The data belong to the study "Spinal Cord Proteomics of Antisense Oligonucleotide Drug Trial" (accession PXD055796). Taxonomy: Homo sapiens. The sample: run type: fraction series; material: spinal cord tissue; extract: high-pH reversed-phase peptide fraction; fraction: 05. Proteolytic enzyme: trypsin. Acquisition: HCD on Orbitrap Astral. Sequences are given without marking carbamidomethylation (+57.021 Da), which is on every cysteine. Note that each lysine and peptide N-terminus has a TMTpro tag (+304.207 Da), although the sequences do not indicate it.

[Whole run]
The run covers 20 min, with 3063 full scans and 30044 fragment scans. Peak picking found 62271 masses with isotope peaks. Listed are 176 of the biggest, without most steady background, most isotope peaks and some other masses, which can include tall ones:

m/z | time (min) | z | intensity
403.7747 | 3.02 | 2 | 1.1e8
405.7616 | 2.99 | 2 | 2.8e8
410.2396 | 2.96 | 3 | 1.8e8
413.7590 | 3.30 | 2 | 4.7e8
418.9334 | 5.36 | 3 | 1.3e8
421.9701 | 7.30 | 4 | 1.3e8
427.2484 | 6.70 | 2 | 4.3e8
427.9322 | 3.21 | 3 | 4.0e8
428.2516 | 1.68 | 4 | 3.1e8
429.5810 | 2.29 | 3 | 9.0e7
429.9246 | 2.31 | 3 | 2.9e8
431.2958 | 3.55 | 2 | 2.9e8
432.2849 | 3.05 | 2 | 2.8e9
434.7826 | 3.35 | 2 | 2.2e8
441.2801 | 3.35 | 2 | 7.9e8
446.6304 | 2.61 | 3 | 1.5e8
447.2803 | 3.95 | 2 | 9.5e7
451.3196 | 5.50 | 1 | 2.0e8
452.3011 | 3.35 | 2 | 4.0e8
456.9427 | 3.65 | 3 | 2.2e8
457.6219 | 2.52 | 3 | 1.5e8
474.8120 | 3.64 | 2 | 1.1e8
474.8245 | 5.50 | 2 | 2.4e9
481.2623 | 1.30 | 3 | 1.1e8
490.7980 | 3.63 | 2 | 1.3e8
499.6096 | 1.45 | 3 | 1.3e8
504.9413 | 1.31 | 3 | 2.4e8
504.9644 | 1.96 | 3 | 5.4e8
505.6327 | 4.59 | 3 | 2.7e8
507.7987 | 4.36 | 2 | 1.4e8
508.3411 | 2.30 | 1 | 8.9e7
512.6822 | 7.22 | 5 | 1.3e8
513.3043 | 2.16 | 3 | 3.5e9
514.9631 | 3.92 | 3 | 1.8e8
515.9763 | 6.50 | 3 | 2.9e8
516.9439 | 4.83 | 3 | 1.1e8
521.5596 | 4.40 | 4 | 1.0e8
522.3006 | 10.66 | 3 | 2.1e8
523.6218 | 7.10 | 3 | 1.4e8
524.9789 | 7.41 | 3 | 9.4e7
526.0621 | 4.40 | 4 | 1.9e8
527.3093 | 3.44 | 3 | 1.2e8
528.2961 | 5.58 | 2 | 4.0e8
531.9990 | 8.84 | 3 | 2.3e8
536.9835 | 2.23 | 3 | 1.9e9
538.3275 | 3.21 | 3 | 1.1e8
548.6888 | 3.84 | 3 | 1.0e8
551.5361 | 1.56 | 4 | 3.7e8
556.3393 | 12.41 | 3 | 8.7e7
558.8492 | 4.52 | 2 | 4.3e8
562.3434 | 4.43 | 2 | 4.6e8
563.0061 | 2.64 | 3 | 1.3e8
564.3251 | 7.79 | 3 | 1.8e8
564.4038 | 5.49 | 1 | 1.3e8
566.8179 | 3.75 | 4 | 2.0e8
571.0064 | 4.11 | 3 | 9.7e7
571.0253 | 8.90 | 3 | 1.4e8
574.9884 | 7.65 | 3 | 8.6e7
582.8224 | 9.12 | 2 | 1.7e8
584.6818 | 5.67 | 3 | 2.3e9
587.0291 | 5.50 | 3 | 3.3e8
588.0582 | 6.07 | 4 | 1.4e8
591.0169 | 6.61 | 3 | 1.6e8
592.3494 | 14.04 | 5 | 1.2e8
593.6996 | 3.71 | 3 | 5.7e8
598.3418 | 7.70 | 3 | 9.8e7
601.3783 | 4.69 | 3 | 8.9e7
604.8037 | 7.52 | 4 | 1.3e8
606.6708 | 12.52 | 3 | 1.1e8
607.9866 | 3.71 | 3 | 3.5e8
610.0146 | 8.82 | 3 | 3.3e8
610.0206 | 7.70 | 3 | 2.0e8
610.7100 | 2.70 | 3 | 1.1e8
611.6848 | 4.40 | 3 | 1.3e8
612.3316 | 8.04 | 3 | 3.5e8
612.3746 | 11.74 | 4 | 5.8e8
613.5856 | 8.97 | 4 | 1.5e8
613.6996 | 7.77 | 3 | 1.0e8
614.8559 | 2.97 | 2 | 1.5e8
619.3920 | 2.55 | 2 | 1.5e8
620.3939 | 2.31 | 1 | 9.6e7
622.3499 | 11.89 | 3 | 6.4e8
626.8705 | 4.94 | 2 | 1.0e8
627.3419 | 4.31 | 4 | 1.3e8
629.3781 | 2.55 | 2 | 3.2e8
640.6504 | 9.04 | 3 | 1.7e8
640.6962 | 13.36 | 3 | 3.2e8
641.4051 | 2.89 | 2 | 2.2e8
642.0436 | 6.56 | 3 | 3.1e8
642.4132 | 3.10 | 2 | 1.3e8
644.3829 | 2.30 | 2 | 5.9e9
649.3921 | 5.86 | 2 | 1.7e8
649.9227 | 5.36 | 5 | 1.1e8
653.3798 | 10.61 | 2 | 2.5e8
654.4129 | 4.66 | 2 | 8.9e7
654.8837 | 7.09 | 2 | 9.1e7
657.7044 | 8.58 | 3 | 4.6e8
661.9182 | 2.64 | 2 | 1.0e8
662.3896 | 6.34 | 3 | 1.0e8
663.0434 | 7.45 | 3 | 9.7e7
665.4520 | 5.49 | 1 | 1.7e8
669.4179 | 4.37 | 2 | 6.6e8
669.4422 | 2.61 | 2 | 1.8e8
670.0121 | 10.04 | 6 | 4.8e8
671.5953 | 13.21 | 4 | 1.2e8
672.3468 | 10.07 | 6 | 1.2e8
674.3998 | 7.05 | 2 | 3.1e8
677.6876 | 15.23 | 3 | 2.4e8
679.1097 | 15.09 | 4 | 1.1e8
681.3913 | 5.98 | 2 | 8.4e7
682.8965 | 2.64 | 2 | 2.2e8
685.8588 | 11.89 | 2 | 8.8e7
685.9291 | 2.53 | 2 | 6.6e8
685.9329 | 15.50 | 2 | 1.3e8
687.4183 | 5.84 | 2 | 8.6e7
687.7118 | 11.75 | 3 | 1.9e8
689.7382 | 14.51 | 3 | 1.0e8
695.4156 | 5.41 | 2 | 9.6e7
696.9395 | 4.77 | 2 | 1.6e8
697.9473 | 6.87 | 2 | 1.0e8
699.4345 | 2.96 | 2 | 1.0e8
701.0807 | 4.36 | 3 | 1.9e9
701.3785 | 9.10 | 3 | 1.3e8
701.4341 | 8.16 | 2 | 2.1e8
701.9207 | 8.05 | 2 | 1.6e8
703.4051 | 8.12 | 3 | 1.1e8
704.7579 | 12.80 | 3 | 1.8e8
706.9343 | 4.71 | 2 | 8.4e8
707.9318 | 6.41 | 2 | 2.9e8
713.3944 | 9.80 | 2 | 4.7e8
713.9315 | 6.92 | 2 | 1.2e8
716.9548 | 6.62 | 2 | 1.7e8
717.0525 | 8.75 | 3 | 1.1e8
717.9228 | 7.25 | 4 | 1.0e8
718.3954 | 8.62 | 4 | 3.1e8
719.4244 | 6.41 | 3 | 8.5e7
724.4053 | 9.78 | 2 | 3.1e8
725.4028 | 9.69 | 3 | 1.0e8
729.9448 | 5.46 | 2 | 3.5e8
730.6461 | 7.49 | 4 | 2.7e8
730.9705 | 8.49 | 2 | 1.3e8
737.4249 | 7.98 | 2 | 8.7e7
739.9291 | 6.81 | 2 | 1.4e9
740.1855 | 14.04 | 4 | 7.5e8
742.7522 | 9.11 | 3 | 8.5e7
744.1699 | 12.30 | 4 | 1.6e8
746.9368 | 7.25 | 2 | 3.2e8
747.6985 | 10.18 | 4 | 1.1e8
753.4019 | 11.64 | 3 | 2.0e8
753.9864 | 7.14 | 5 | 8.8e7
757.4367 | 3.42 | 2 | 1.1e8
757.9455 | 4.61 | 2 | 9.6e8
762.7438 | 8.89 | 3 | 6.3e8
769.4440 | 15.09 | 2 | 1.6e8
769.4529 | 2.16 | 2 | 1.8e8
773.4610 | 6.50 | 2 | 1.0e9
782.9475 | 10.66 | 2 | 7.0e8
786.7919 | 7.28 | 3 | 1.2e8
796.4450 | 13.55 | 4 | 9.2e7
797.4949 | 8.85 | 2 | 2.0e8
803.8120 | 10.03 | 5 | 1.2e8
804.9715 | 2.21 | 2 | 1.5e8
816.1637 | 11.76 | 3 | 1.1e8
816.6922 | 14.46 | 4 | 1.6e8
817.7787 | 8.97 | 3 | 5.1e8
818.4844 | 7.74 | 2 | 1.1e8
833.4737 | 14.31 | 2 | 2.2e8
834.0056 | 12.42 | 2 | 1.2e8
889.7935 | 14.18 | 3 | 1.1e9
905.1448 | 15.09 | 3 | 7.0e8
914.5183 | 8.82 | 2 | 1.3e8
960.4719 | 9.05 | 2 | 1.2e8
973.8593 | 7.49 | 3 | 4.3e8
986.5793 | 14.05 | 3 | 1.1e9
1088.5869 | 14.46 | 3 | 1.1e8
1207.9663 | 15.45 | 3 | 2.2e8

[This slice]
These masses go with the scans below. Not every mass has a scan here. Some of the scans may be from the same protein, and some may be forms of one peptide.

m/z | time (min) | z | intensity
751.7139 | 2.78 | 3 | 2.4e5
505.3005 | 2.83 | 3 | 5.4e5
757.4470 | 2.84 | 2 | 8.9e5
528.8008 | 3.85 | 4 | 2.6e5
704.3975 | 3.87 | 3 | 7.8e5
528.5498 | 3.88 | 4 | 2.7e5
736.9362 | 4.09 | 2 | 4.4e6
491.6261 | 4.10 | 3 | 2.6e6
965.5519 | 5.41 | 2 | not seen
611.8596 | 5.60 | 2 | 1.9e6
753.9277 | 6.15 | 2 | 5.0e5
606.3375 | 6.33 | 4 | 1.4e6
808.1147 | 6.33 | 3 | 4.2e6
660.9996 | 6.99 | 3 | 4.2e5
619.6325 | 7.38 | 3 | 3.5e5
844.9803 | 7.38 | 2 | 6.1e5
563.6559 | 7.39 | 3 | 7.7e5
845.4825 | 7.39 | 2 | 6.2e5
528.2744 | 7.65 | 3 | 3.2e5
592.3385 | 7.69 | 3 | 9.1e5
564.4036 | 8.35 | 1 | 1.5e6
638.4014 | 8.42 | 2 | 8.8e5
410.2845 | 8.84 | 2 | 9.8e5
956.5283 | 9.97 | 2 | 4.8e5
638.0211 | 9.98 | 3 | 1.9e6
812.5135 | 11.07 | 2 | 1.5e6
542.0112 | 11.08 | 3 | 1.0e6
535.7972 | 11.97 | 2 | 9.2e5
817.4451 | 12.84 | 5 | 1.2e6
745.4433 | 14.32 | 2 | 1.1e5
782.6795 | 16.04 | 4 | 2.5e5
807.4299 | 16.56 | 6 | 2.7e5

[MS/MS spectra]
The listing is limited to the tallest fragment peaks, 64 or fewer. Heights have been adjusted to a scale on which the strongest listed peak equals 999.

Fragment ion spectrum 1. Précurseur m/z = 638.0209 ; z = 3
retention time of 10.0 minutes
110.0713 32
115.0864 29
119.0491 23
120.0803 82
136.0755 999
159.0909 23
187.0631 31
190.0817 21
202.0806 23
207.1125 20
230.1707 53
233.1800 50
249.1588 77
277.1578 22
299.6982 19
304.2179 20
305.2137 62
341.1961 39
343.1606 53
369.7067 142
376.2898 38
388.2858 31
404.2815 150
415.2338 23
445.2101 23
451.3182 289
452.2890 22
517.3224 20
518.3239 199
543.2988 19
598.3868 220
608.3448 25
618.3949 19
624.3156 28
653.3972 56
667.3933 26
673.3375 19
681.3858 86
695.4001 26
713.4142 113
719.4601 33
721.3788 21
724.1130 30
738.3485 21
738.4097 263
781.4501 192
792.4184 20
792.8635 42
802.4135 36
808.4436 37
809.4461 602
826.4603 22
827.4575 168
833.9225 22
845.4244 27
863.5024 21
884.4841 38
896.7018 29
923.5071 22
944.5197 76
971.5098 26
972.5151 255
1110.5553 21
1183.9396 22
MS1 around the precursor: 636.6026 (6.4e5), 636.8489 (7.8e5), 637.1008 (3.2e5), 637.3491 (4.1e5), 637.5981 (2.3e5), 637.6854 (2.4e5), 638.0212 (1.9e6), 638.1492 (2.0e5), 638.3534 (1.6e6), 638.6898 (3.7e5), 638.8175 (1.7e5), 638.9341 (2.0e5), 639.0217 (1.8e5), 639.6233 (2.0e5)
What each peak is:
m/z 451.3182: y1 +K
m/z 598.3868: y2 +F
m/z 299.6982: y2 2+
m/z 713.4142: y3 +D
m/z 827.4575: y4 +N
m/z 404.2815: b1 +V
m/z 518.3239: b2 +N
m/z 681.3858: b3 +Y
m/z 738.4097: b4 +G
m/z 809.4461: b5 +A
m/z 972.5151: b6 +Y
m/z 695.4001: y3-H2O
m/z 923.5071: y5-NH3
m/z 543.2988: y6-H2O 2+
m/z 721.3788: b4-NH3
m/z 792.4184: b5-NH3
m/z 376.2898: a1
m/z 653.3972: a3
m/z 781.4501: a5
m/z 944.5197: a6
m/z 343.1606: internal IND
m/z 120.0803: immonium F
m/z 136.0755: immonium Y
m/z 305.2137: whole tag
Proposed sequence: VNYGAYINDFK
Probability: 99%
From: Beta-galactosidase (GLB1, P16278)

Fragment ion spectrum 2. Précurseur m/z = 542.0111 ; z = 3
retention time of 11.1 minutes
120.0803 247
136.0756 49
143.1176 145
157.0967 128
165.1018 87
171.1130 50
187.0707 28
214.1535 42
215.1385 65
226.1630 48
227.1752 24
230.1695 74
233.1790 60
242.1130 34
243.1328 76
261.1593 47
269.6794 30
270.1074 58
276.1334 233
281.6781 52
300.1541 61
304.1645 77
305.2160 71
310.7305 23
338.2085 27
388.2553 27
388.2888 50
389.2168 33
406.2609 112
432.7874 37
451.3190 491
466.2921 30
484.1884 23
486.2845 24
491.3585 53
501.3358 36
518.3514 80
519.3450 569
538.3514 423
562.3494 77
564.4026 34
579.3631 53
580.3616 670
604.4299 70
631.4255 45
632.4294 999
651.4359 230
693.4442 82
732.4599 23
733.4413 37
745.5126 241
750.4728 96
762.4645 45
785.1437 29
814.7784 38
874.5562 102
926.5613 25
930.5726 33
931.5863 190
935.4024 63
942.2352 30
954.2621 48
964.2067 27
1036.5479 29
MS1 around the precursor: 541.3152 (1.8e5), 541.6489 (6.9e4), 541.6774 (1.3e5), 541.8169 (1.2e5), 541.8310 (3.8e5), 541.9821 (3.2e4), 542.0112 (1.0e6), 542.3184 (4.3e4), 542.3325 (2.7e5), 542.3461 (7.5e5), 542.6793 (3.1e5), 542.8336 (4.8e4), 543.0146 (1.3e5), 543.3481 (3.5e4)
What each peak is:
m/z 451.3190: y1 +K
m/z 226.1630: y1 2+
m/z 580.3616: y2 +E
m/z 693.4442: y3 +L
m/z 750.4728: y4 +G
m/z 406.2609: b1 +T
m/z 519.3450: b2 +L
m/z 632.4294: b3 +I
m/z 745.5126: b4 +L
m/z 874.5562: b5 +E
m/z 562.3494: y2-H2O
m/z 281.6781: y2-H2O 2+
m/z 732.4599: y4-H2O
m/z 733.4413: y4-NH3
m/z 501.3358: b2-H2O
m/z 604.4299: a3
m/z 143.1176: internal GL-CO
m/z 171.1130: internal GL
m/z 187.0707: internal EG
m/z 215.1385: internal LE-CO
m/z 227.1752: internal LI
m/z 243.1328: internal LE
m/z 300.1541: internal LEG
m/z 305.2160: whole tag
Proposed sequence: TLILEGLEK
Probability: 99%
From: von Willebrand factor A domain-containing protein 8 (VWA8, A3KMH1)

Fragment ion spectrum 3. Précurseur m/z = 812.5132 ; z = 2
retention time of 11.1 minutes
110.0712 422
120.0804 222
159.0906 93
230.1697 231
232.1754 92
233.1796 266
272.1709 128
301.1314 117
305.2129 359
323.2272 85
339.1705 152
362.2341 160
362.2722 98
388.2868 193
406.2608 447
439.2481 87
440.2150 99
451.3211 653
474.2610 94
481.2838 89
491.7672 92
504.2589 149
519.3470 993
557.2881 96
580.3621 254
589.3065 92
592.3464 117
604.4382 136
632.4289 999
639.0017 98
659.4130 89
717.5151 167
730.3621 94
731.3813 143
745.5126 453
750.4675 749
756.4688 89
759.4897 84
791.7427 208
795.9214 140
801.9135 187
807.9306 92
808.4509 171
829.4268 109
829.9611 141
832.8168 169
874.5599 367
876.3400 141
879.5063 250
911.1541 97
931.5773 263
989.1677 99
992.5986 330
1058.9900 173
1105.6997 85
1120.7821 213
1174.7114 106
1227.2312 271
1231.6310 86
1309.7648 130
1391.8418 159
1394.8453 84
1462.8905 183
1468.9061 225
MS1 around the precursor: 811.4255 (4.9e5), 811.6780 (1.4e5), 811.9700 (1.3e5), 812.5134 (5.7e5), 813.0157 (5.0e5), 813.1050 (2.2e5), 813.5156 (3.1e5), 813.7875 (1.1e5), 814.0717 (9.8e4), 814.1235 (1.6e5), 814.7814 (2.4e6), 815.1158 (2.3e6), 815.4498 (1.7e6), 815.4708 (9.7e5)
Same neutral mass as scan 2, in a different charge state and at about the same time. Recurring here: that scan's b1, b2, b3, b4, b5, y1, y2 and y4.
What each peak is:
m/z 451.3211: y1 +K
m/z 580.3621: y2 +E
m/z 750.4675: y4 +GL
m/z 879.5063: y5 +E
m/z 992.5986: y6 +L
m/z 406.2608: b1 +T
m/z 519.3470: b2 +L
m/z 632.4289: b3 +I
m/z 745.5126: b4 +L
m/z 874.5599: b5 +E
m/z 931.5773: b6 +G
m/z 604.4382: a3
m/z 717.5151: a4
m/z 305.2129: whole tag
Proposed sequence: TLILEGLEK
Probability: 99%
From: von Willebrand factor A domain-containing protein 8 (VWA8, A3KMH1)

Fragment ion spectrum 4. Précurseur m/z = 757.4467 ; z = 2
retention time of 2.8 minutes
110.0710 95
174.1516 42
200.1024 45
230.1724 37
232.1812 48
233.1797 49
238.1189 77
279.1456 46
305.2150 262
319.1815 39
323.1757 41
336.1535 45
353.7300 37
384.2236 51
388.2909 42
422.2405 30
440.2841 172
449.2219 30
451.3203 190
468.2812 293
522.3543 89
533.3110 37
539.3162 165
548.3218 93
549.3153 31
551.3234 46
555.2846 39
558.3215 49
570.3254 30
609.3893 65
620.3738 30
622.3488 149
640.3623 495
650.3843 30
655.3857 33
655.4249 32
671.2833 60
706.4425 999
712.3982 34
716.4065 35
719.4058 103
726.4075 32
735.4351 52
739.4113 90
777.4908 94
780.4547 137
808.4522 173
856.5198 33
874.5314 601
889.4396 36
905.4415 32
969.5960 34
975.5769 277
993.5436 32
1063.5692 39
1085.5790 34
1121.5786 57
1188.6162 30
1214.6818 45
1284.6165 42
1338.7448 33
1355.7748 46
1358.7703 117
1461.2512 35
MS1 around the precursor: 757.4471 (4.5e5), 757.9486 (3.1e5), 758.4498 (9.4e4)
What each peak is:
m/z 451.3203: y1 +K
m/z 522.3543: y2 +A
m/z 609.3893: y3 +S
m/z 706.4425: y4 +P
m/z 353.7300: y4 2+
m/z 874.5314: y6 +PA
m/z 975.5769: y7 +T
m/z 468.2812: b1 +Y
m/z 539.3162: b2 +A
m/z 640.3623: b3 +T
m/z 808.4522: b5 +PA
m/z 1063.5692: b8 +PSA
m/z 856.5198: y6-H2O
m/z 622.3488: b3-H2O
m/z 719.4058: b4-H2O
m/z 440.2841: a1
m/z 780.4547: a5
m/z 305.2150: whole tag
Proposed sequence: YATPAPSAK
Probability: 99%
From: Dihydropyrimidinase-related protein 1 (CRMP1, Q14194)

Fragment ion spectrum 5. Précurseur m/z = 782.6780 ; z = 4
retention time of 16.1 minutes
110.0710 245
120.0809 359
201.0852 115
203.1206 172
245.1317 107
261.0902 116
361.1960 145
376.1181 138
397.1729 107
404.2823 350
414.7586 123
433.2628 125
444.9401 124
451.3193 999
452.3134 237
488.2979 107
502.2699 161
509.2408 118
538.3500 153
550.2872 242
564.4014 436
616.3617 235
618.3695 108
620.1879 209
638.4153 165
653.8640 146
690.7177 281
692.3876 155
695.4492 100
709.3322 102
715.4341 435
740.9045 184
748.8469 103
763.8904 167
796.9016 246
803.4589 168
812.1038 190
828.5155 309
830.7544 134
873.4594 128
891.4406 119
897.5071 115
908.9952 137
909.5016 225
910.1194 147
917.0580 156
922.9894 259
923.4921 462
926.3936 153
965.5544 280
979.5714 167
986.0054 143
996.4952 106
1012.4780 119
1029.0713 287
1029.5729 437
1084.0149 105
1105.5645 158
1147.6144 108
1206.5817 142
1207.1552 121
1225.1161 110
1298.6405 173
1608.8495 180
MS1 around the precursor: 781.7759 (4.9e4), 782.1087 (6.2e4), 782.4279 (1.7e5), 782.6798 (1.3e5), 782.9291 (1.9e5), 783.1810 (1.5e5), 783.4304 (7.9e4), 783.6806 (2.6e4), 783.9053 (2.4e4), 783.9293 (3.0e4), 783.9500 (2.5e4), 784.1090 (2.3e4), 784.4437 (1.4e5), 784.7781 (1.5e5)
What each peak is:
m/z 451.3193: y1 +K
m/z 564.4014: y2 +L
m/z 695.4492: y3 +M
m/z 404.2823: b1 +V
m/z 616.3617: b3 +PD
m/z 715.4341: b4 +V
m/z 828.5155: b5 +L
m/z 1608.8495: b11
m/z 873.4594: b12 2+ +H
m/z 922.9894: b13 2+ +V
m/z 1029.0713: b15 2+ +IV
m/z 986.0054: y14-H2O 2+
m/z 376.1181: internal MED
m/z 110.0710: immonium H
m/z 120.0809: immonium F
m/z 923.4921: b13 2+ isotope
m/z 1029.5729: b15 2+ isotope
Proposed sequence: VPDVLFYDNIQHVIVMEDMLK via the M+1 peak
Probability: 99%
From: von Willebrand factor A domain-containing protein 8 (VWA8, A3KMH1)

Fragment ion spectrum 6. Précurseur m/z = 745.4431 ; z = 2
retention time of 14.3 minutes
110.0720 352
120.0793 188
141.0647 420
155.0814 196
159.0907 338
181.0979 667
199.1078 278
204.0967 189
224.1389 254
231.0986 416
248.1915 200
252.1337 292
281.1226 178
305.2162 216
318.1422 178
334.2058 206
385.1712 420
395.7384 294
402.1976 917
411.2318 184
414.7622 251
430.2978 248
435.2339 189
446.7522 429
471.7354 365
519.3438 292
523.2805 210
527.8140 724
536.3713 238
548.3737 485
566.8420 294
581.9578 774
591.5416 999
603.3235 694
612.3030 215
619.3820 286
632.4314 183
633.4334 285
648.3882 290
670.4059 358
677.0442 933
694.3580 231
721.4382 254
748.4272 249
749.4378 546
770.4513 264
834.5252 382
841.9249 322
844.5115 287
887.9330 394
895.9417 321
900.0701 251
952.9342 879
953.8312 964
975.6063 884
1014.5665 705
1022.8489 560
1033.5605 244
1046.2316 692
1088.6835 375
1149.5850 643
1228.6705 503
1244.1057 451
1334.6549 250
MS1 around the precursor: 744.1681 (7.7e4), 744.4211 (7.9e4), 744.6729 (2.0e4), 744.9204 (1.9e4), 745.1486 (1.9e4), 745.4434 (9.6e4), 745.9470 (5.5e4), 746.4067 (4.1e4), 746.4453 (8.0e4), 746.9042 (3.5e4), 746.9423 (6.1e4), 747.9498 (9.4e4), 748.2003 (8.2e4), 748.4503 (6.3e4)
What each peak is:
m/z 204.0967: y2 +AN
m/z 402.1976: y4 +PT
m/z 519.3438: b2 +TL
m/z 648.3882: b3 +E
m/z 749.4378: b4 +T
m/z 975.6063: b6 +LL
m/z 1088.6835: b7 +L
m/z 385.1712: y4-NH3
m/z 844.5115: b5-H2O
m/z 721.4382: a4
m/z 305.2162: whole tag
Proposed sequence: TLETLLLPTAN
Probability: 99%
From: Ras GTPase-activating-like protein IQGAP2 (IQGAP2, Q13576)

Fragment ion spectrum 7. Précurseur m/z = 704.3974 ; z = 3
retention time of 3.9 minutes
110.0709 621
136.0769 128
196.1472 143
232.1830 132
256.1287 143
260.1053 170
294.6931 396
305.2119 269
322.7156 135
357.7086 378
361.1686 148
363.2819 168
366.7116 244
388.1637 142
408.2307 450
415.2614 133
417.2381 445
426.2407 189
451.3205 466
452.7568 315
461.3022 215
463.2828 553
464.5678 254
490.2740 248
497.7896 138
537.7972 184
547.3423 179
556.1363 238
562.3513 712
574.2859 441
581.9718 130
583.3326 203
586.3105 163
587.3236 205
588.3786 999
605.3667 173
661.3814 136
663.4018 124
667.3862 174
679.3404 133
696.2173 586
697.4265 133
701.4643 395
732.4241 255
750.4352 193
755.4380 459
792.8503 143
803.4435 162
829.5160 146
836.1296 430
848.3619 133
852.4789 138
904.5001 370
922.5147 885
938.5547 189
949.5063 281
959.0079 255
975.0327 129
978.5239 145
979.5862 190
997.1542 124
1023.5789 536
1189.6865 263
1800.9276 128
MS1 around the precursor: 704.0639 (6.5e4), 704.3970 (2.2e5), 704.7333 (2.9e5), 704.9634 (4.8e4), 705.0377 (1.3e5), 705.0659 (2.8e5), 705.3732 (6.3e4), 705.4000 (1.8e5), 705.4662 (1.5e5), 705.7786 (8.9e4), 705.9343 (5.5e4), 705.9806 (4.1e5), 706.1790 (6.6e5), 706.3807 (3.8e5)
What each peak is:
m/z 451.3205: y1 +K
m/z 588.3786: y2 +H
m/z 294.6931: y2 2+
m/z 701.4643: y3 +L
m/z 829.5160: y4 +Q
m/z 415.2614: y4 2+
m/z 463.2828: b2 +GT
m/z 562.3513: b3 +V
m/z 663.4018: b4 +T
m/z 750.4352: b5 +S
m/z 922.5147: b7 +TA
m/z 732.4241: b5-H2O
m/z 904.5001: b7-H2O
m/z 260.1053: internal CV
m/z 388.1637: internal CVQ
m/z 110.0709: immonium H
m/z 305.2119: whole tag
Proposed sequence: GTVTSTATCVQLHK
Probability: 99%
From: Disco-interacting protein 2 homolog A (DIP2A, Q14689)

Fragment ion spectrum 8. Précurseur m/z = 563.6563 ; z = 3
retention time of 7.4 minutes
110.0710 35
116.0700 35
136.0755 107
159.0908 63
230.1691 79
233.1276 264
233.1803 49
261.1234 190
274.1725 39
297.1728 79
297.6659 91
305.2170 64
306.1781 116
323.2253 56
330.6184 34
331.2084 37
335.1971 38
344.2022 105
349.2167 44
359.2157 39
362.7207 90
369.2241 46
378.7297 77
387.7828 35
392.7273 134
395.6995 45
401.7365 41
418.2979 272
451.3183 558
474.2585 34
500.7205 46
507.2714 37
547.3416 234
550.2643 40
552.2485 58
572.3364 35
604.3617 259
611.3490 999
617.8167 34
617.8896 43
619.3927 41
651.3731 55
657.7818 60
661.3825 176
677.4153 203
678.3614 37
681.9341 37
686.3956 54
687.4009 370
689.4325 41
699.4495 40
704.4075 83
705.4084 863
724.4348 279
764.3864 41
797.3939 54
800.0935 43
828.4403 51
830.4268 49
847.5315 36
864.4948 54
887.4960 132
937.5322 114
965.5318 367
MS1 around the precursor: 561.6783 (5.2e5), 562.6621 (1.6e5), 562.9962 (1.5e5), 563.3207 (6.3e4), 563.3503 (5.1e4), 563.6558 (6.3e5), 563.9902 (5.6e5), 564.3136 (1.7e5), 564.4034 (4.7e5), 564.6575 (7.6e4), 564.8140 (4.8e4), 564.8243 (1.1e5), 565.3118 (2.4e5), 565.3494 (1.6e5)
What each peak is:
m/z 451.3183: y1 +K
m/z 611.3490: y2 +C
m/z 306.1781: y2 2+
m/z 724.4348: y3 +L
m/z 362.7207: y3 2+
m/z 887.4960: y4 +Y
m/z 418.2979: b1 +L
m/z 547.3416: b2 +E
m/z 604.3617: b3 +G
m/z 705.4084: b4 +T
m/z 965.5318: b6 +PY
m/z 297.6659: y2-NH3 2+
m/z 687.4009: b4-H2O
m/z 677.4153: a4
m/z 937.5322: a6
m/z 233.1276: internal PY-CO
m/z 261.1234: internal PY
m/z 136.0755: immonium Y
Proposed sequence: LEGTPYLCK
Probability: 99%
From: Disco-interacting protein 2 homolog A (DIP2A, Q14689)

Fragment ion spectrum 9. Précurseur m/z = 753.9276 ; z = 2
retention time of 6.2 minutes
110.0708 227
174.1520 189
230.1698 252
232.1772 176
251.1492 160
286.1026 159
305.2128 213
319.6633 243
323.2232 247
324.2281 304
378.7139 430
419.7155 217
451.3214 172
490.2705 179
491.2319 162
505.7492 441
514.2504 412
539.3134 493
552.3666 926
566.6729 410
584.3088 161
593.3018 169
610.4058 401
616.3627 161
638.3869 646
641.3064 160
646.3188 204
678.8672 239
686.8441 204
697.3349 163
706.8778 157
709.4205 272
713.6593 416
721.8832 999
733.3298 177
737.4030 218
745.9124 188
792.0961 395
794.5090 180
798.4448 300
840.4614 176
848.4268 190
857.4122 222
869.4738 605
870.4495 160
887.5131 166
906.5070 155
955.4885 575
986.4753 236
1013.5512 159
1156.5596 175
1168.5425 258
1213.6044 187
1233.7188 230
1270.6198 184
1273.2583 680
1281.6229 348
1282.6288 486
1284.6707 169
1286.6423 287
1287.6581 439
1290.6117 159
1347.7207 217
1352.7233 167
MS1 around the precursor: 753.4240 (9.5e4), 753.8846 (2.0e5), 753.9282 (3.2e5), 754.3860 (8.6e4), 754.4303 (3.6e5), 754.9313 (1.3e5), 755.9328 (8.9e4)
What each peak is:
m/z 451.3214: y1 +K
m/z 552.3666: y2 +T
m/z 798.4448: y4 +MD
m/z 869.4738: y5 +A
m/z 539.3134: b2 +SF
m/z 638.3869: b3 +V
m/z 709.4205: b4 +A
m/z 840.4614: b5 +M
m/z 955.4885: b6 +D
m/z 305.2128: whole tag
Proposed sequence: SFVAMDTK
Probability: 99%
From: von Willebrand factor A domain-containing protein 8 (VWA8, A3KMH1)

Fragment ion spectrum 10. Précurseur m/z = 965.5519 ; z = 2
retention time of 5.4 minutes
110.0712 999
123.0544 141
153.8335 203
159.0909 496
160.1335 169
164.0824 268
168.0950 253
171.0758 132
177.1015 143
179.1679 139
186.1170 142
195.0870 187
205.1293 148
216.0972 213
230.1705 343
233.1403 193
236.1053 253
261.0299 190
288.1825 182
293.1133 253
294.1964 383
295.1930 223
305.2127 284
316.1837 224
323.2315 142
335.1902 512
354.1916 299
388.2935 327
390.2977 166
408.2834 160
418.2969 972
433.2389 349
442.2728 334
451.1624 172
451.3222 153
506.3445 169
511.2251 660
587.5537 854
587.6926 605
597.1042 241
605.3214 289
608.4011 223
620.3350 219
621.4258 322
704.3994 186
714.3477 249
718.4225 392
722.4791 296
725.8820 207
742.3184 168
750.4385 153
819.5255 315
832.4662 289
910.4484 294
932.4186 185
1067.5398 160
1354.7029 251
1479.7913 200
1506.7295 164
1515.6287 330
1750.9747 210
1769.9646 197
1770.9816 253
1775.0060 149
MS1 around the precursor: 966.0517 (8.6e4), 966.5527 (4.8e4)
What each peak is:
m/z 451.3222: y1 +K
m/z 621.4258: y3 +GI
m/z 722.4791: y4 +T
m/z 819.5255: y5 +P
m/z 418.2969: b1 +L
m/z 718.4225: b3 +HY
m/z 1479.7913: b10
m/z 390.2977: a1
m/z 110.0712: immonium H
m/z 305.2127: whole tag
Proposed sequence: LHYYETPTGIK
Probability: 98%
From: Trafficking protein particle complex subunit 1 (TRAPPC1, Q9Y5R8)

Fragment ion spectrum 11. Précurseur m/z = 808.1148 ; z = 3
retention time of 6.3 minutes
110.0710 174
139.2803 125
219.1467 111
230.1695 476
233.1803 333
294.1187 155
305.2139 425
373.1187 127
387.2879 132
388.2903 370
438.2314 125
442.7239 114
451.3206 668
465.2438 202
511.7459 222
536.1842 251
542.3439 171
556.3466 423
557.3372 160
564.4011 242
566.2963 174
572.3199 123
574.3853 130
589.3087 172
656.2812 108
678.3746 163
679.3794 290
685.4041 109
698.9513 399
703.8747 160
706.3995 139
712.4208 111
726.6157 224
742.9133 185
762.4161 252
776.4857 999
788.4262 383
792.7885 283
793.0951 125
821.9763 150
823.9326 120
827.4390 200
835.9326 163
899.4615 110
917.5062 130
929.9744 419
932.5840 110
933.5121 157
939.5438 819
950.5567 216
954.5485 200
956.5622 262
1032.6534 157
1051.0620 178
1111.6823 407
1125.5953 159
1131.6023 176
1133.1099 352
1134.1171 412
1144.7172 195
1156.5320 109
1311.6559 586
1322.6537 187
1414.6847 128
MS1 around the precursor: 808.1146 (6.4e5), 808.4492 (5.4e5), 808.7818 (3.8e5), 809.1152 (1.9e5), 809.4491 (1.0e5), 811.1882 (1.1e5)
What each peak is:
m/z 451.3206: y1 +K
m/z 564.4011: y2 +I
m/z 776.4857: y4 +PD
m/z 939.5438: y5 +Y
m/z 1311.6559: y8 +PCD
m/z 465.2438: b1 +C
m/z 566.2963: b2 +T
m/z 679.3794: b3 +L
m/z 1111.6823: b4 +K
m/z 556.3466: b4 2+
m/z 823.9326: b8 2+
m/z 929.9744: b10 2+ +PD
m/z 373.1187: internal PCD
m/z 536.1842: internal PCDY
m/z 305.2139: whole tag
Proposed sequence: CTLKPCDYPDIK
Probability: 99%
From: Complement factor H (CFH, P08603)

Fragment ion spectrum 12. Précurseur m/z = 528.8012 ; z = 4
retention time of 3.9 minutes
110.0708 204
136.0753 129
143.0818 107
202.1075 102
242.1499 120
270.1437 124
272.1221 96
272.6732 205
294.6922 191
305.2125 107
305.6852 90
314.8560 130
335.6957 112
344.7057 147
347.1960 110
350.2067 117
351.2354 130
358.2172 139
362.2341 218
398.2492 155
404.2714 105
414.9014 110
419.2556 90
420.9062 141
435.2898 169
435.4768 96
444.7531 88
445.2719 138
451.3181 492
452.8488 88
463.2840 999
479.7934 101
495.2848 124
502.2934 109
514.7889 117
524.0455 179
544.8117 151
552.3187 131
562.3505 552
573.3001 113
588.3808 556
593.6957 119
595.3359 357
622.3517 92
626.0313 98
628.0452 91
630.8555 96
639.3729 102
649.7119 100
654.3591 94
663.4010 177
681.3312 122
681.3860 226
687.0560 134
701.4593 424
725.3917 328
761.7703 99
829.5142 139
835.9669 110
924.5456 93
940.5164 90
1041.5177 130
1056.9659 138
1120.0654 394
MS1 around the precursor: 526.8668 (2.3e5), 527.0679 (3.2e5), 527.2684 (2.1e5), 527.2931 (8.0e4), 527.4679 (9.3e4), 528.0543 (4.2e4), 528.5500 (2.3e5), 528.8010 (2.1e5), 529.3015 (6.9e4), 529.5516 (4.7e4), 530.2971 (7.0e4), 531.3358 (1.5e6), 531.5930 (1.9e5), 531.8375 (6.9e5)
What each peak is:
m/z 451.3181: y1 +K
m/z 588.3808: y2 +H
m/z 294.6922: y2 2+
m/z 701.4593: y3 +L
m/z 351.2354: y3 2+
m/z 829.5142: y4 +Q
m/z 544.8117: y6 2+ +CV
m/z 595.3359: y7 2+ +T
m/z 630.8555: y8 2+ +A
m/z 420.9062: y8 3+
m/z 681.3860: y9 2+ +T
m/z 362.2341: b1 +G
m/z 463.2840: b2 +T
m/z 562.3505: b3 +V
m/z 663.4010: b4 +T
m/z 622.3517: y8-NH3 2+
m/z 445.2719: b2-H2O
m/z 435.2898: a2
m/z 524.0455: precursor-H2O 4+
m/z 242.1499: internal QL
m/z 110.0708: immonium H
m/z 305.2125: whole tag
Proposed sequence: GTVTSTATCVQLHK via the M+1 peak
Probability: 99%
From: Disco-interacting protein 2 homolog A (DIP2A, Q14689)

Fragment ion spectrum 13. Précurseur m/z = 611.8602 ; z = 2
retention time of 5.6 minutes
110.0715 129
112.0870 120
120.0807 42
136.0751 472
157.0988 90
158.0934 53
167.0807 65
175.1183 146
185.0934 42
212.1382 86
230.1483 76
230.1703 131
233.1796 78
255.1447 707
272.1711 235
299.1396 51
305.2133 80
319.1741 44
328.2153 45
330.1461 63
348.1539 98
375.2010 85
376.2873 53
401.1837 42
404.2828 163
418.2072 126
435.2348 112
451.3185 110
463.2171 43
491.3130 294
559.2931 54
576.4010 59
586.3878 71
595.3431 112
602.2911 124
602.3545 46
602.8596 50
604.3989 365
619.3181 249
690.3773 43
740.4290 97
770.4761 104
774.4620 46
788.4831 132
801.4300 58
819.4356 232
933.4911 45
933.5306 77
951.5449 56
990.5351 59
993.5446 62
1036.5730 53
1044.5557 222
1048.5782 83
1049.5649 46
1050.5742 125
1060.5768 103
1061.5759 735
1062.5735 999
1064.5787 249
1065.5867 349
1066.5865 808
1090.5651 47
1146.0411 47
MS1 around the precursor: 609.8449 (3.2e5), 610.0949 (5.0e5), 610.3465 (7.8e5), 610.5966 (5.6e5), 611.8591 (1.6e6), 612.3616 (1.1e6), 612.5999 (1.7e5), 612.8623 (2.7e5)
What each peak is:
m/z 175.1183: y1 +R
m/z 272.1711: y2 +P
m/z 435.2348: y3 +Y
m/z 619.3181: y5 +PS
m/z 819.4356: y7 +SL
m/z 404.2828: b1 +V
m/z 491.3130: b2 +S
m/z 604.3989: b3 +L
m/z 788.4831: b5 +PS
m/z 951.5449: b6 +Y
m/z 158.0934: y1-NH3
m/z 255.1447: y2-NH3
m/z 418.2072: y3-NH3
m/z 602.2911: y5-NH3
m/z 801.4300: y7-H2O
m/z 586.3878: b3-H2O
m/z 770.4761: b5-H2O
m/z 933.5306: b6-H2O
m/z 376.2873: a1
m/z 576.4010: a3
m/z 330.1461: internal PSY-H2O
m/z 348.1539: internal PSY
m/z 112.0870: immonium R-NH3
m/z 136.0751: immonium Y
m/z 305.2133: whole tag
Proposed sequence: VSLPSYPR
Probability: 99%
From: Neurocan core protein (NCAN, O14594)

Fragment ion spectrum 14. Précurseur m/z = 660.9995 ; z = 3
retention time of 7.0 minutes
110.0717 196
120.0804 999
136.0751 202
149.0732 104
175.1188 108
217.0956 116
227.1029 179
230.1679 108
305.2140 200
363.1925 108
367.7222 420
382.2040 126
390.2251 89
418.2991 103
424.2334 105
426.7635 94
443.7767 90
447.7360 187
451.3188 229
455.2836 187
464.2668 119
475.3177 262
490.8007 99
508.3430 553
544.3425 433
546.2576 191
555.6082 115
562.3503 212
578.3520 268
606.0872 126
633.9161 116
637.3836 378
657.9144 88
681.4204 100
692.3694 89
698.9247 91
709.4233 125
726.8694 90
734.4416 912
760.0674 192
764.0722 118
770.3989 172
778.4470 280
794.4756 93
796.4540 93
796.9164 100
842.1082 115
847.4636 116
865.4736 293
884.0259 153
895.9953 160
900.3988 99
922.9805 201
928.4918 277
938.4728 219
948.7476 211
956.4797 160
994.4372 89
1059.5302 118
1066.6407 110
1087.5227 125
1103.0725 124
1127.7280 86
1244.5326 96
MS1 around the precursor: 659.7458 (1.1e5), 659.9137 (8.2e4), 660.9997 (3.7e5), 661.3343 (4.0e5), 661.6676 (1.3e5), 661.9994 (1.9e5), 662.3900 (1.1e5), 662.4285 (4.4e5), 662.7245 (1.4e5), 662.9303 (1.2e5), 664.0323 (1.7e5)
What each peak is:
m/z 451.3188: y1 +K
m/z 508.3430: y2 +G
m/z 637.3836: y3 +E
m/z 734.4416: y4 +P
m/z 367.7222: y4 2+
m/z 447.7360: y5 2+ +C
m/z 475.3177: b2 +VA
m/z 562.3503: b3 +S
m/z 709.4233: b4 +F
m/z 796.4540: b5 +S
m/z 956.4797: b6 +C
m/z 1087.5227: b7 +M
m/z 544.3425: b3-H2O
m/z 778.4470: b5-H2O
m/z 938.4728: b6-H2O
m/z 681.4204: a4
m/z 928.4918: a6
m/z 1059.5302: a7
m/z 227.1029: internal PE
m/z 120.0804: immonium F
m/z 305.2140: whole tag
Proposed sequence: VASFSCMCPEGK
Probability: 99%
From: Neurogenic locus notch homolog protein 2 (NOTCH2, Q04721)

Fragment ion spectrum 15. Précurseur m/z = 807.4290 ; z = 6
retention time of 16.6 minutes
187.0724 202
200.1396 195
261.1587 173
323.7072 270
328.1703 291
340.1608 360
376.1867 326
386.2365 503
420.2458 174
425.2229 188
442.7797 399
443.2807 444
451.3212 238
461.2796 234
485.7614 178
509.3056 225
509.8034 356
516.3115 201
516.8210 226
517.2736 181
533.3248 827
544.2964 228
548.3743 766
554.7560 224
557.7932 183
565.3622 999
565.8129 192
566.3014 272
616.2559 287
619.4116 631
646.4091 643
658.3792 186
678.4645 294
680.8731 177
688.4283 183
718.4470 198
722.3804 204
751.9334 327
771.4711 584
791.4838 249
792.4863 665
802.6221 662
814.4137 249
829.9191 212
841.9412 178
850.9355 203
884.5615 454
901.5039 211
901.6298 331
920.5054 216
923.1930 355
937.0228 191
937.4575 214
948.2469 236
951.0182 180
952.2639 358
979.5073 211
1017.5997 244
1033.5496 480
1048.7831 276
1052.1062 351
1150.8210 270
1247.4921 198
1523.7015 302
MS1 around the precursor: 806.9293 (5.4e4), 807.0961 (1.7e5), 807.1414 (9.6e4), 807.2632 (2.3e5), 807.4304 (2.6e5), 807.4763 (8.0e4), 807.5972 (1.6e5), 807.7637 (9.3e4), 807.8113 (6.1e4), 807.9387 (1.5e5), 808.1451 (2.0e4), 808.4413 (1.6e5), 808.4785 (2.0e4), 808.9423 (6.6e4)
What each peak is:
m/z 451.3212: y1 +K
m/z 565.3622: y2 +N
m/z 792.4863: y4 +NI
m/z 1017.5997: y6 +PQ
m/z 509.3056: y6 2+
m/z 951.0182: y14 2+
m/z 420.2458: b1 +D
m/z 533.3248: b2 +L
m/z 646.4091: b3 +I
m/z 1033.5496: b7
m/z 901.5039: b6-H2O
m/z 328.1703: internal PMV
m/z 340.1608: internal NPQ
m/z 509.8034: y6 2+ isotope
Proposed sequence: DLIADSNPMVVANAVAALSEISESHPNSNLLDLNPQNINK via the M+3 peak
Probability: 30%
Other candidates: DLIADSNPMVVAN(+0.98)AVAALSEISESHPNSNLLDLNPQNINK via the M+2 peak [15%]; DLIADSNPMVVANAVAALSEISESHPNSNLLDLN(+0.98)PQNINK via the M+2 peak [5%]
From: AP-2 complex subunit beta (AP2B1, P63010), if the peptide is right

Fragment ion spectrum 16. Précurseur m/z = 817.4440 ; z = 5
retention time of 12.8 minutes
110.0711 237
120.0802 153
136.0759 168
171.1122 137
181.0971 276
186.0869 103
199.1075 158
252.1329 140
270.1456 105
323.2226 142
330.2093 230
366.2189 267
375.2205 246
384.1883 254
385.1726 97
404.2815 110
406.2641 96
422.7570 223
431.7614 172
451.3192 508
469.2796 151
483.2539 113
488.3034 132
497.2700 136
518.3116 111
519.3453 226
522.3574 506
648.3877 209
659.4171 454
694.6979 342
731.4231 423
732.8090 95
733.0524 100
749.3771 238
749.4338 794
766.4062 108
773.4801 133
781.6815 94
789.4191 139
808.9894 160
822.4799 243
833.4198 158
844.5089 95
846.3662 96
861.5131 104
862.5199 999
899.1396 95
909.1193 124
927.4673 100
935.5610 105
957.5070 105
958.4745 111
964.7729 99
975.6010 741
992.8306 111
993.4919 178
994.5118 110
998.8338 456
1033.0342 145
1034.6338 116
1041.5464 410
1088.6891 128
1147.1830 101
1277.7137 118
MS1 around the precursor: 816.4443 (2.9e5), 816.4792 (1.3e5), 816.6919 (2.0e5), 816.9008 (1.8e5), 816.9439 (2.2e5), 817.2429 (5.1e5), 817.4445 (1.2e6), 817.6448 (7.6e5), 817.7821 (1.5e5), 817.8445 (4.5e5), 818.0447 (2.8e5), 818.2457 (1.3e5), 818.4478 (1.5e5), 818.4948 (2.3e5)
What each peak is:
m/z 451.3192: y1 +K
m/z 522.3574: y2 +A
m/z 659.4171: y3 +H
m/z 330.2093: y3 2+
m/z 822.4799: y4 +Y
m/z 935.5610: y5 +L
m/z 1034.6338: y6 +V
m/z 1277.7137: y8 +QD
m/z 789.4191: y10 2+ +HY
m/z 957.5070: y13 2+ +HAQ
m/z 1041.5464: y15 2+ +PA
m/z 694.6979: y15 3+
m/z 833.4198: y19 3+
m/z 909.1193: y21 3+ +NI
m/z 998.8338: y24 3+ +PTA
m/z 406.2641: b1 +T
m/z 519.3453: b2 +L
m/z 648.3877: b3 +E
m/z 749.4338: b4 +T
m/z 862.5199: b5 +L
m/z 975.6010: b6 +L
m/z 1088.6891: b7 +L
m/z 1033.0342: y15-NH3 2+
m/z 731.4231: b4-H2O
m/z 844.5089: b5-H2O
m/z 171.1122: internal PT-CO
m/z 181.0971: internal PT-H2O
m/z 186.0869: internal AN
m/z 199.1075: internal PT
m/z 252.1329: internal PTA-H2O
m/z 270.1456: internal PTA
m/z 384.1883: internal PTAN
m/z 497.2700: internal PTANI
m/z 110.0711: immonium H
m/z 136.0759: immonium Y
Proposed sequence: TLETLLLPTANISDVDPAHAQHYQDVLYHAK via the M+1 peak
Probability: 98%
From: Ras GTPase-activating-like protein IQGAP2 (IQGAP2, Q13576)

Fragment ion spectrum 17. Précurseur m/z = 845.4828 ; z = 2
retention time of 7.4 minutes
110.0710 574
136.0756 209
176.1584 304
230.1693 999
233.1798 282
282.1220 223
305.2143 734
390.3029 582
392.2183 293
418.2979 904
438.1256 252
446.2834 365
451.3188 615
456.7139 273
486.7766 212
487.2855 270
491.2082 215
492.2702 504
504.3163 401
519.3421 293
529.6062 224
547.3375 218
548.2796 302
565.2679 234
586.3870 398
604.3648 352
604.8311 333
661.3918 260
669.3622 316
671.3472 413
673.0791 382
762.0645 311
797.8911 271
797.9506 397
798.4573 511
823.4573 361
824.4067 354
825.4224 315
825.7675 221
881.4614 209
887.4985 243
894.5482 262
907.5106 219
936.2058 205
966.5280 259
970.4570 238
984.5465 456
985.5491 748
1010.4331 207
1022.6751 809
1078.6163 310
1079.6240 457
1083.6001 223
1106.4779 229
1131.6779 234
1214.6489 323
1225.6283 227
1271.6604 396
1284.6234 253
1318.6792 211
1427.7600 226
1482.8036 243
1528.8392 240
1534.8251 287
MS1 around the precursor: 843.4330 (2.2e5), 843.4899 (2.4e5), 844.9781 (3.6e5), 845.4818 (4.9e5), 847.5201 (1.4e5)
What each peak is:
m/z 451.3188: y1 +K
m/z 887.4985: y4 +YLC
m/z 984.5465: y5 +P
m/z 1271.6604: y8 +EGT
m/z 418.2979: b1 +L
m/z 547.3375: b2 +E
m/z 604.3648: b3 +G
m/z 1078.6163: b7
m/z 390.3029: a1
m/z 519.3421: a2
m/z 136.0756: immonium Y
m/z 305.2143: whole tag
m/z 985.5491: y5 isotope
m/z 1079.6240: b7 isotope
Proposed sequence: LEGTPYLCK via the M+1 peak
Probability: 99%
From: Disco-interacting protein 2 homolog A (DIP2A, Q14689)

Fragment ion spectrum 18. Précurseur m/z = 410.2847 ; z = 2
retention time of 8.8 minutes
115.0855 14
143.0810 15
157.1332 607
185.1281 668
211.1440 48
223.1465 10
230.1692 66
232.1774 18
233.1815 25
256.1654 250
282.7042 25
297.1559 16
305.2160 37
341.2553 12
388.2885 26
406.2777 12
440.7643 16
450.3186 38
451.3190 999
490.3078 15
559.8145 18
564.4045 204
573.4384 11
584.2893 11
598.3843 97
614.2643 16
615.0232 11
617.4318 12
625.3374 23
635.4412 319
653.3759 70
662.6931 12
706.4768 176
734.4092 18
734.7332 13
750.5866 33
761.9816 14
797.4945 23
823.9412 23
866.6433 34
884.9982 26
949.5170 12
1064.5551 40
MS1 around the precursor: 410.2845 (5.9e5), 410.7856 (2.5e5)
What each peak is: no assignments
Proposed sequence: none found

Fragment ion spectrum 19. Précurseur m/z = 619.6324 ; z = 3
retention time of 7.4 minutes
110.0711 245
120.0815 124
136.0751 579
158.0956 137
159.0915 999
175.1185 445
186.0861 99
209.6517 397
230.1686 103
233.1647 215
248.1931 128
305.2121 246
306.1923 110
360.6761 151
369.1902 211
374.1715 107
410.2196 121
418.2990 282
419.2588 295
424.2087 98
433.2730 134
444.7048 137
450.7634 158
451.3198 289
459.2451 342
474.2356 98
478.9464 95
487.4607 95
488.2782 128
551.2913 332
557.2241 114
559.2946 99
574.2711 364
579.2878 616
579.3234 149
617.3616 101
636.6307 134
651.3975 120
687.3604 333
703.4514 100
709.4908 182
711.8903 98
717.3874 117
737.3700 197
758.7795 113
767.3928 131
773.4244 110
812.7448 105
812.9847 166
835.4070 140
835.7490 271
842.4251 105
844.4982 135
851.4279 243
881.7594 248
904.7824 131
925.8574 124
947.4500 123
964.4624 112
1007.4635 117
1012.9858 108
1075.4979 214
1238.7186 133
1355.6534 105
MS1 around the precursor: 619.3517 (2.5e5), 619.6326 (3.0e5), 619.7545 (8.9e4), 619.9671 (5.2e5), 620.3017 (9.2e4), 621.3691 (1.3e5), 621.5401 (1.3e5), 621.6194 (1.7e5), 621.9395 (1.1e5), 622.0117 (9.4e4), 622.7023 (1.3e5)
What each peak is:
m/z 175.1185: y1 +R
m/z 459.2451: y3 +FH
m/z 574.2711: y4 +D
m/z 687.3604: y5 +L
m/z 964.4624: y7 +NY
m/z 419.2588: b1 +N
m/z 579.2878: b2 +C
m/z 1007.4635: b5 +WQN
m/z 1075.4979: y8-NH3
m/z 551.2913: a2
m/z 737.3700: a3
m/z 110.0711: immonium H
m/z 120.0815: immonium F
m/z 136.0751: immonium Y
m/z 159.0915: immonium W
m/z 305.2121: whole tag
Proposed sequence: NCWQNYLDFHR
Probability: 99%
From: Cytochrome c oxidase subunit 6B1 (COX6B1, P14854)

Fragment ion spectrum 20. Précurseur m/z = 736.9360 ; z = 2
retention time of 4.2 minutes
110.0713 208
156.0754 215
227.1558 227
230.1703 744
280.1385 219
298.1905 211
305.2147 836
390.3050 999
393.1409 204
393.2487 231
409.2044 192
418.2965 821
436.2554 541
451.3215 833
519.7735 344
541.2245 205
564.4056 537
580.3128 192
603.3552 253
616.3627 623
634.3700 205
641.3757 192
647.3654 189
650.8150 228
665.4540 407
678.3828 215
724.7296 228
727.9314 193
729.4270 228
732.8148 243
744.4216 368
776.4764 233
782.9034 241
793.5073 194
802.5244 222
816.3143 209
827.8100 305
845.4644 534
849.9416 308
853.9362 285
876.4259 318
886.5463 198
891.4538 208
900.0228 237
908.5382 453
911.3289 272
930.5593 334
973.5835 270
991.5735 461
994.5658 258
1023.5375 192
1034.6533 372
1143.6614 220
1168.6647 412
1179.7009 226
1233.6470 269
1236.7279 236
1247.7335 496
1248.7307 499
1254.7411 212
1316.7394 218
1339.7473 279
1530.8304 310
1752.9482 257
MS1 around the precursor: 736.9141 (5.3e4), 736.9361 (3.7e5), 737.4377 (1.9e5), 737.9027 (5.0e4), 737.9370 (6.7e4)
What each peak is:
m/z 451.3215: y1 +K
m/z 564.4056: y2 +L
m/z 665.4540: y3 +T
m/z 793.5073: y4 +Q
m/z 908.5382: y5 +D
m/z 418.2965: b1 +I
m/z 991.5735: y6-CH4SO
m/z 519.7735: y6-NH3 2+
m/z 616.3627: b3-CH4SO
m/z 744.4216: b4-CH4SO
m/z 845.4644: b5-CH4SO
m/z 891.4538: b5-H2O
m/z 390.3050: a1
m/z 727.9314: precursor-H2O 2+
m/z 305.2147: whole tag
Proposed sequence: IM(+15.99)DQTLK
Probability: 99%
From: Isoform 3 of Tropomyosin alpha-1 chain (TPM1, P09493-3) (or a close relative)

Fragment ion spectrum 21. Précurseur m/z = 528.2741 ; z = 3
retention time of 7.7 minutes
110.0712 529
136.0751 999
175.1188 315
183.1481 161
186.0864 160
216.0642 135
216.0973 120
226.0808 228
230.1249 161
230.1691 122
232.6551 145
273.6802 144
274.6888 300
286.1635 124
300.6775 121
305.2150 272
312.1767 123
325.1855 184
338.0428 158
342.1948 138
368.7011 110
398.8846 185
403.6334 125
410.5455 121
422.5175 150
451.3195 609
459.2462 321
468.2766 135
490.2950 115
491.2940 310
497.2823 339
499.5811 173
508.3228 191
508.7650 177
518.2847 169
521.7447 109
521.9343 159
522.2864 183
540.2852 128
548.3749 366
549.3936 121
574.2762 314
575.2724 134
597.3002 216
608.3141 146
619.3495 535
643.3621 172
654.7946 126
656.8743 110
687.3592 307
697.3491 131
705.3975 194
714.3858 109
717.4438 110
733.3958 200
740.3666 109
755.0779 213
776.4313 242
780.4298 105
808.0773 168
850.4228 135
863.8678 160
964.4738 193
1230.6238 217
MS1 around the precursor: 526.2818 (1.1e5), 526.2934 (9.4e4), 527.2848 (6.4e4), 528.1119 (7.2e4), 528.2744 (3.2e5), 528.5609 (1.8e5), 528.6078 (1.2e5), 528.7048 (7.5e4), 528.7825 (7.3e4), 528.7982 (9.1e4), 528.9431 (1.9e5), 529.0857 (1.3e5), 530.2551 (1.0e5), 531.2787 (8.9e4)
Against scan 19, the neutral mass is about 274.07 Da lighter. The peaks in common include scan 19's y1, y3, y4, y5 and y7. Moved by the same mass: scan 19's b5 to 733.3958 (b3 here).
What each peak is:
m/z 175.1188: y1 +R
m/z 312.1767: y2 +H
m/z 459.2462: y3 +F
m/z 230.1249: y3 2+
m/z 574.2762: y4 +D
m/z 687.3592: y5 +L
m/z 850.4228: y6 +Y
m/z 964.4738: y7 +N
m/z 491.2940: b1 +W
m/z 619.3495: b2 +Q
m/z 733.3958: b3 +N
m/z 705.3975: a3
m/z 110.0712: immonium H
m/z 136.0751: immonium Y
m/z 305.2150: whole tag
Proposed sequence: WQNYLDFHR
Probability: 99%
From: Cytochrome c oxidase subunit 6B1 (COX6B1, P14854)

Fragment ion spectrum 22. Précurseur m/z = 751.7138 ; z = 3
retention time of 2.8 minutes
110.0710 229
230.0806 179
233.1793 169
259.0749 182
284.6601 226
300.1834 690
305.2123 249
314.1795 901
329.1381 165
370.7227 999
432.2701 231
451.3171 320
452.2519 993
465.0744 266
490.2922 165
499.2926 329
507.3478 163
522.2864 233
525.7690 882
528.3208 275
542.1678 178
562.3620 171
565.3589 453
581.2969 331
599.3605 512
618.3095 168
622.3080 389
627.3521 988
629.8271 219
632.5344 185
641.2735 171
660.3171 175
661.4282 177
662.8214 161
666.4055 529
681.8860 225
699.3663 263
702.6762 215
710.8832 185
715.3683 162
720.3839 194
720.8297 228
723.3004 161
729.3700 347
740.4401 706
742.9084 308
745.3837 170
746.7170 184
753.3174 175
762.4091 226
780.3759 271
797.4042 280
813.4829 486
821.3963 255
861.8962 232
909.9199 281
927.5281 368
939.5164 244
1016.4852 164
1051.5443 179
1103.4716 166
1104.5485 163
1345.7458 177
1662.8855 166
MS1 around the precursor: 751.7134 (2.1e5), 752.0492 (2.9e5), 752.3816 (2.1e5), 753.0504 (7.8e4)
What each peak is:
m/z 451.3171: y1 +K
m/z 565.3589: y2 +N
m/z 666.4055: y3 +T
m/z 813.4829: y4 +F
m/z 927.5281: y5 +N
m/z 490.2922: b2 +QG
m/z 627.3521: b3 +H
m/z 314.1795: b3 2+
m/z 740.4401: b4 +I
m/z 370.7227: b4 2+
m/z 452.2519: b5 2+ +Y
m/z 525.7690: b6 2+ +M(+15.99)
m/z 720.8297: b9 2+ +EM(+15.99)N
m/z 581.2969: b7-H2O 2+
m/z 599.3605: a3
m/z 110.0710: immonium H
m/z 305.2123: whole tag
Proposed sequence: QGHIYM(+15.99)EM(+15.99)NFTNK
Probability: 99%
From: AP-2 complex subunit beta (AP2B1, P63010)

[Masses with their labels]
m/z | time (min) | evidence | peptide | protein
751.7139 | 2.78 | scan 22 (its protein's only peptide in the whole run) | QGHIYM(+15.99)EM(+15.99)NFTNK | AP2B1 (rests on one peptide)
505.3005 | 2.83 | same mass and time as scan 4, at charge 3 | YATPAPSAK | CRMP1
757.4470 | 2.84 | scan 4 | YATPAPSAK | CRMP1
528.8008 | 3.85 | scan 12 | GTVTSTATCVQLHK via the M+1 peak | DIP2A
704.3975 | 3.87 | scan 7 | GTVTSTATCVQLHK | DIP2A
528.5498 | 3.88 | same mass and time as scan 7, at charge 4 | GTVTSTATCVQLHK | DIP2A
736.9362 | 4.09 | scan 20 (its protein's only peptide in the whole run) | IM(+15.99)DQTLK | TPM1 (or a close relative) (rests on one peptide)
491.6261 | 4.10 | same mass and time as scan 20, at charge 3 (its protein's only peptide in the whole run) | IM(+15.99)DQTLK | TPM1 (or a close relative) (rests on one peptide)
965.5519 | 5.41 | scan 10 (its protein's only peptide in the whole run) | LHYYETPTGIK | TRAPPC1 (rests on one peptide)
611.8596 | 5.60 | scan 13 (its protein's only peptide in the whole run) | VSLPSYPR | NCAN (rests on one peptide)
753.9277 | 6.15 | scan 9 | SFVAMDTK | VWA8
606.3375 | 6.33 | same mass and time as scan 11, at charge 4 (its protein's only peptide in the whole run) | CTLKPCDYPDIK | CFH (rests on one peptide)
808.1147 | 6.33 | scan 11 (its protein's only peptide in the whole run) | CTLKPCDYPDIK | CFH (rests on one peptide)
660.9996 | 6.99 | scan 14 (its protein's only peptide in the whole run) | VASFSCMCPEGK | NOTCH2 (rests on one peptide)
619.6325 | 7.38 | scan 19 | NCWQNYLDFHR | COX6B1
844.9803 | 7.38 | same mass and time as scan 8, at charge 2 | LEGTPYLCK | DIP2A
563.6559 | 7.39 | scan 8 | LEGTPYLCK | DIP2A
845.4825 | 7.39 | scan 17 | LEGTPYLCK via the M+1 peak | DIP2A
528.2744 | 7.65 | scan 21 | WQNYLDFHR | COX6B1
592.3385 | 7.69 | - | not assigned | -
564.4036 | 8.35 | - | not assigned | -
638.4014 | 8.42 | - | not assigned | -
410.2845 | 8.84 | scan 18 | not assigned | -
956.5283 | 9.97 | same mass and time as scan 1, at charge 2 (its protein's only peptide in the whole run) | VNYGAYINDFK | GLB1 (rests on one peptide)
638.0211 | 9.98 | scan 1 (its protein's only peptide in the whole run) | VNYGAYINDFK | GLB1 (rests on one peptide)
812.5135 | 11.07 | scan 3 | TLILEGLEK | VWA8
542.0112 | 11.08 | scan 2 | TLILEGLEK | VWA8
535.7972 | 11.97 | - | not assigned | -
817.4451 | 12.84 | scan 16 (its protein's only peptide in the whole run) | TLETLLLPTANISDVDPAHAQHYQDVLYHAK via the M+1 peak | IQGAP2 (rests on one peptide)
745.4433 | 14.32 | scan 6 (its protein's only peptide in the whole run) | TLETLLLPTAN | IQGAP2 (rests on one peptide)
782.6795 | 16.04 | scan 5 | VPDVLFYDNIQHVIVMEDMLK via the M+1 peak | VWA8
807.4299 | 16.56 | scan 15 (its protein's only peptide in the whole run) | DLIADSNPMVVANAVAALSEISESHPNSNLLDLNPQNINK via the M+3 peak (only a guess) | AP2B1, if the peptide is right (rests on one peptide)

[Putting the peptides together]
- Scans 2, 3, 5 and 9: 3 peptides of von Willebrand factor A domain-containing protein 8 (VWA8, A3KMH1). These scans cover residues 172-180, 749-769 and 1880-1887 of its 1905 residues.
- Scans 6 and 16: 2 peptides of Ras GTPase-activating-like protein IQGAP2 (IQGAP2, Q13576). These scans cover residues 472-502 of its 1575 residues.
- Scans 7, 8, 12 and 17: 2 peptides of Disco-interacting protein 2 homolog A (DIP2A, Q14689). These scans cover residues 733-741 and 1011-1024 of its 1571 residues.
- Scans 19 and 21: 2 peptides of Cytochrome c oxidase subunit 6B1 (COX6B1, P14854). These scans cover residues 29-39 of its 86 residues.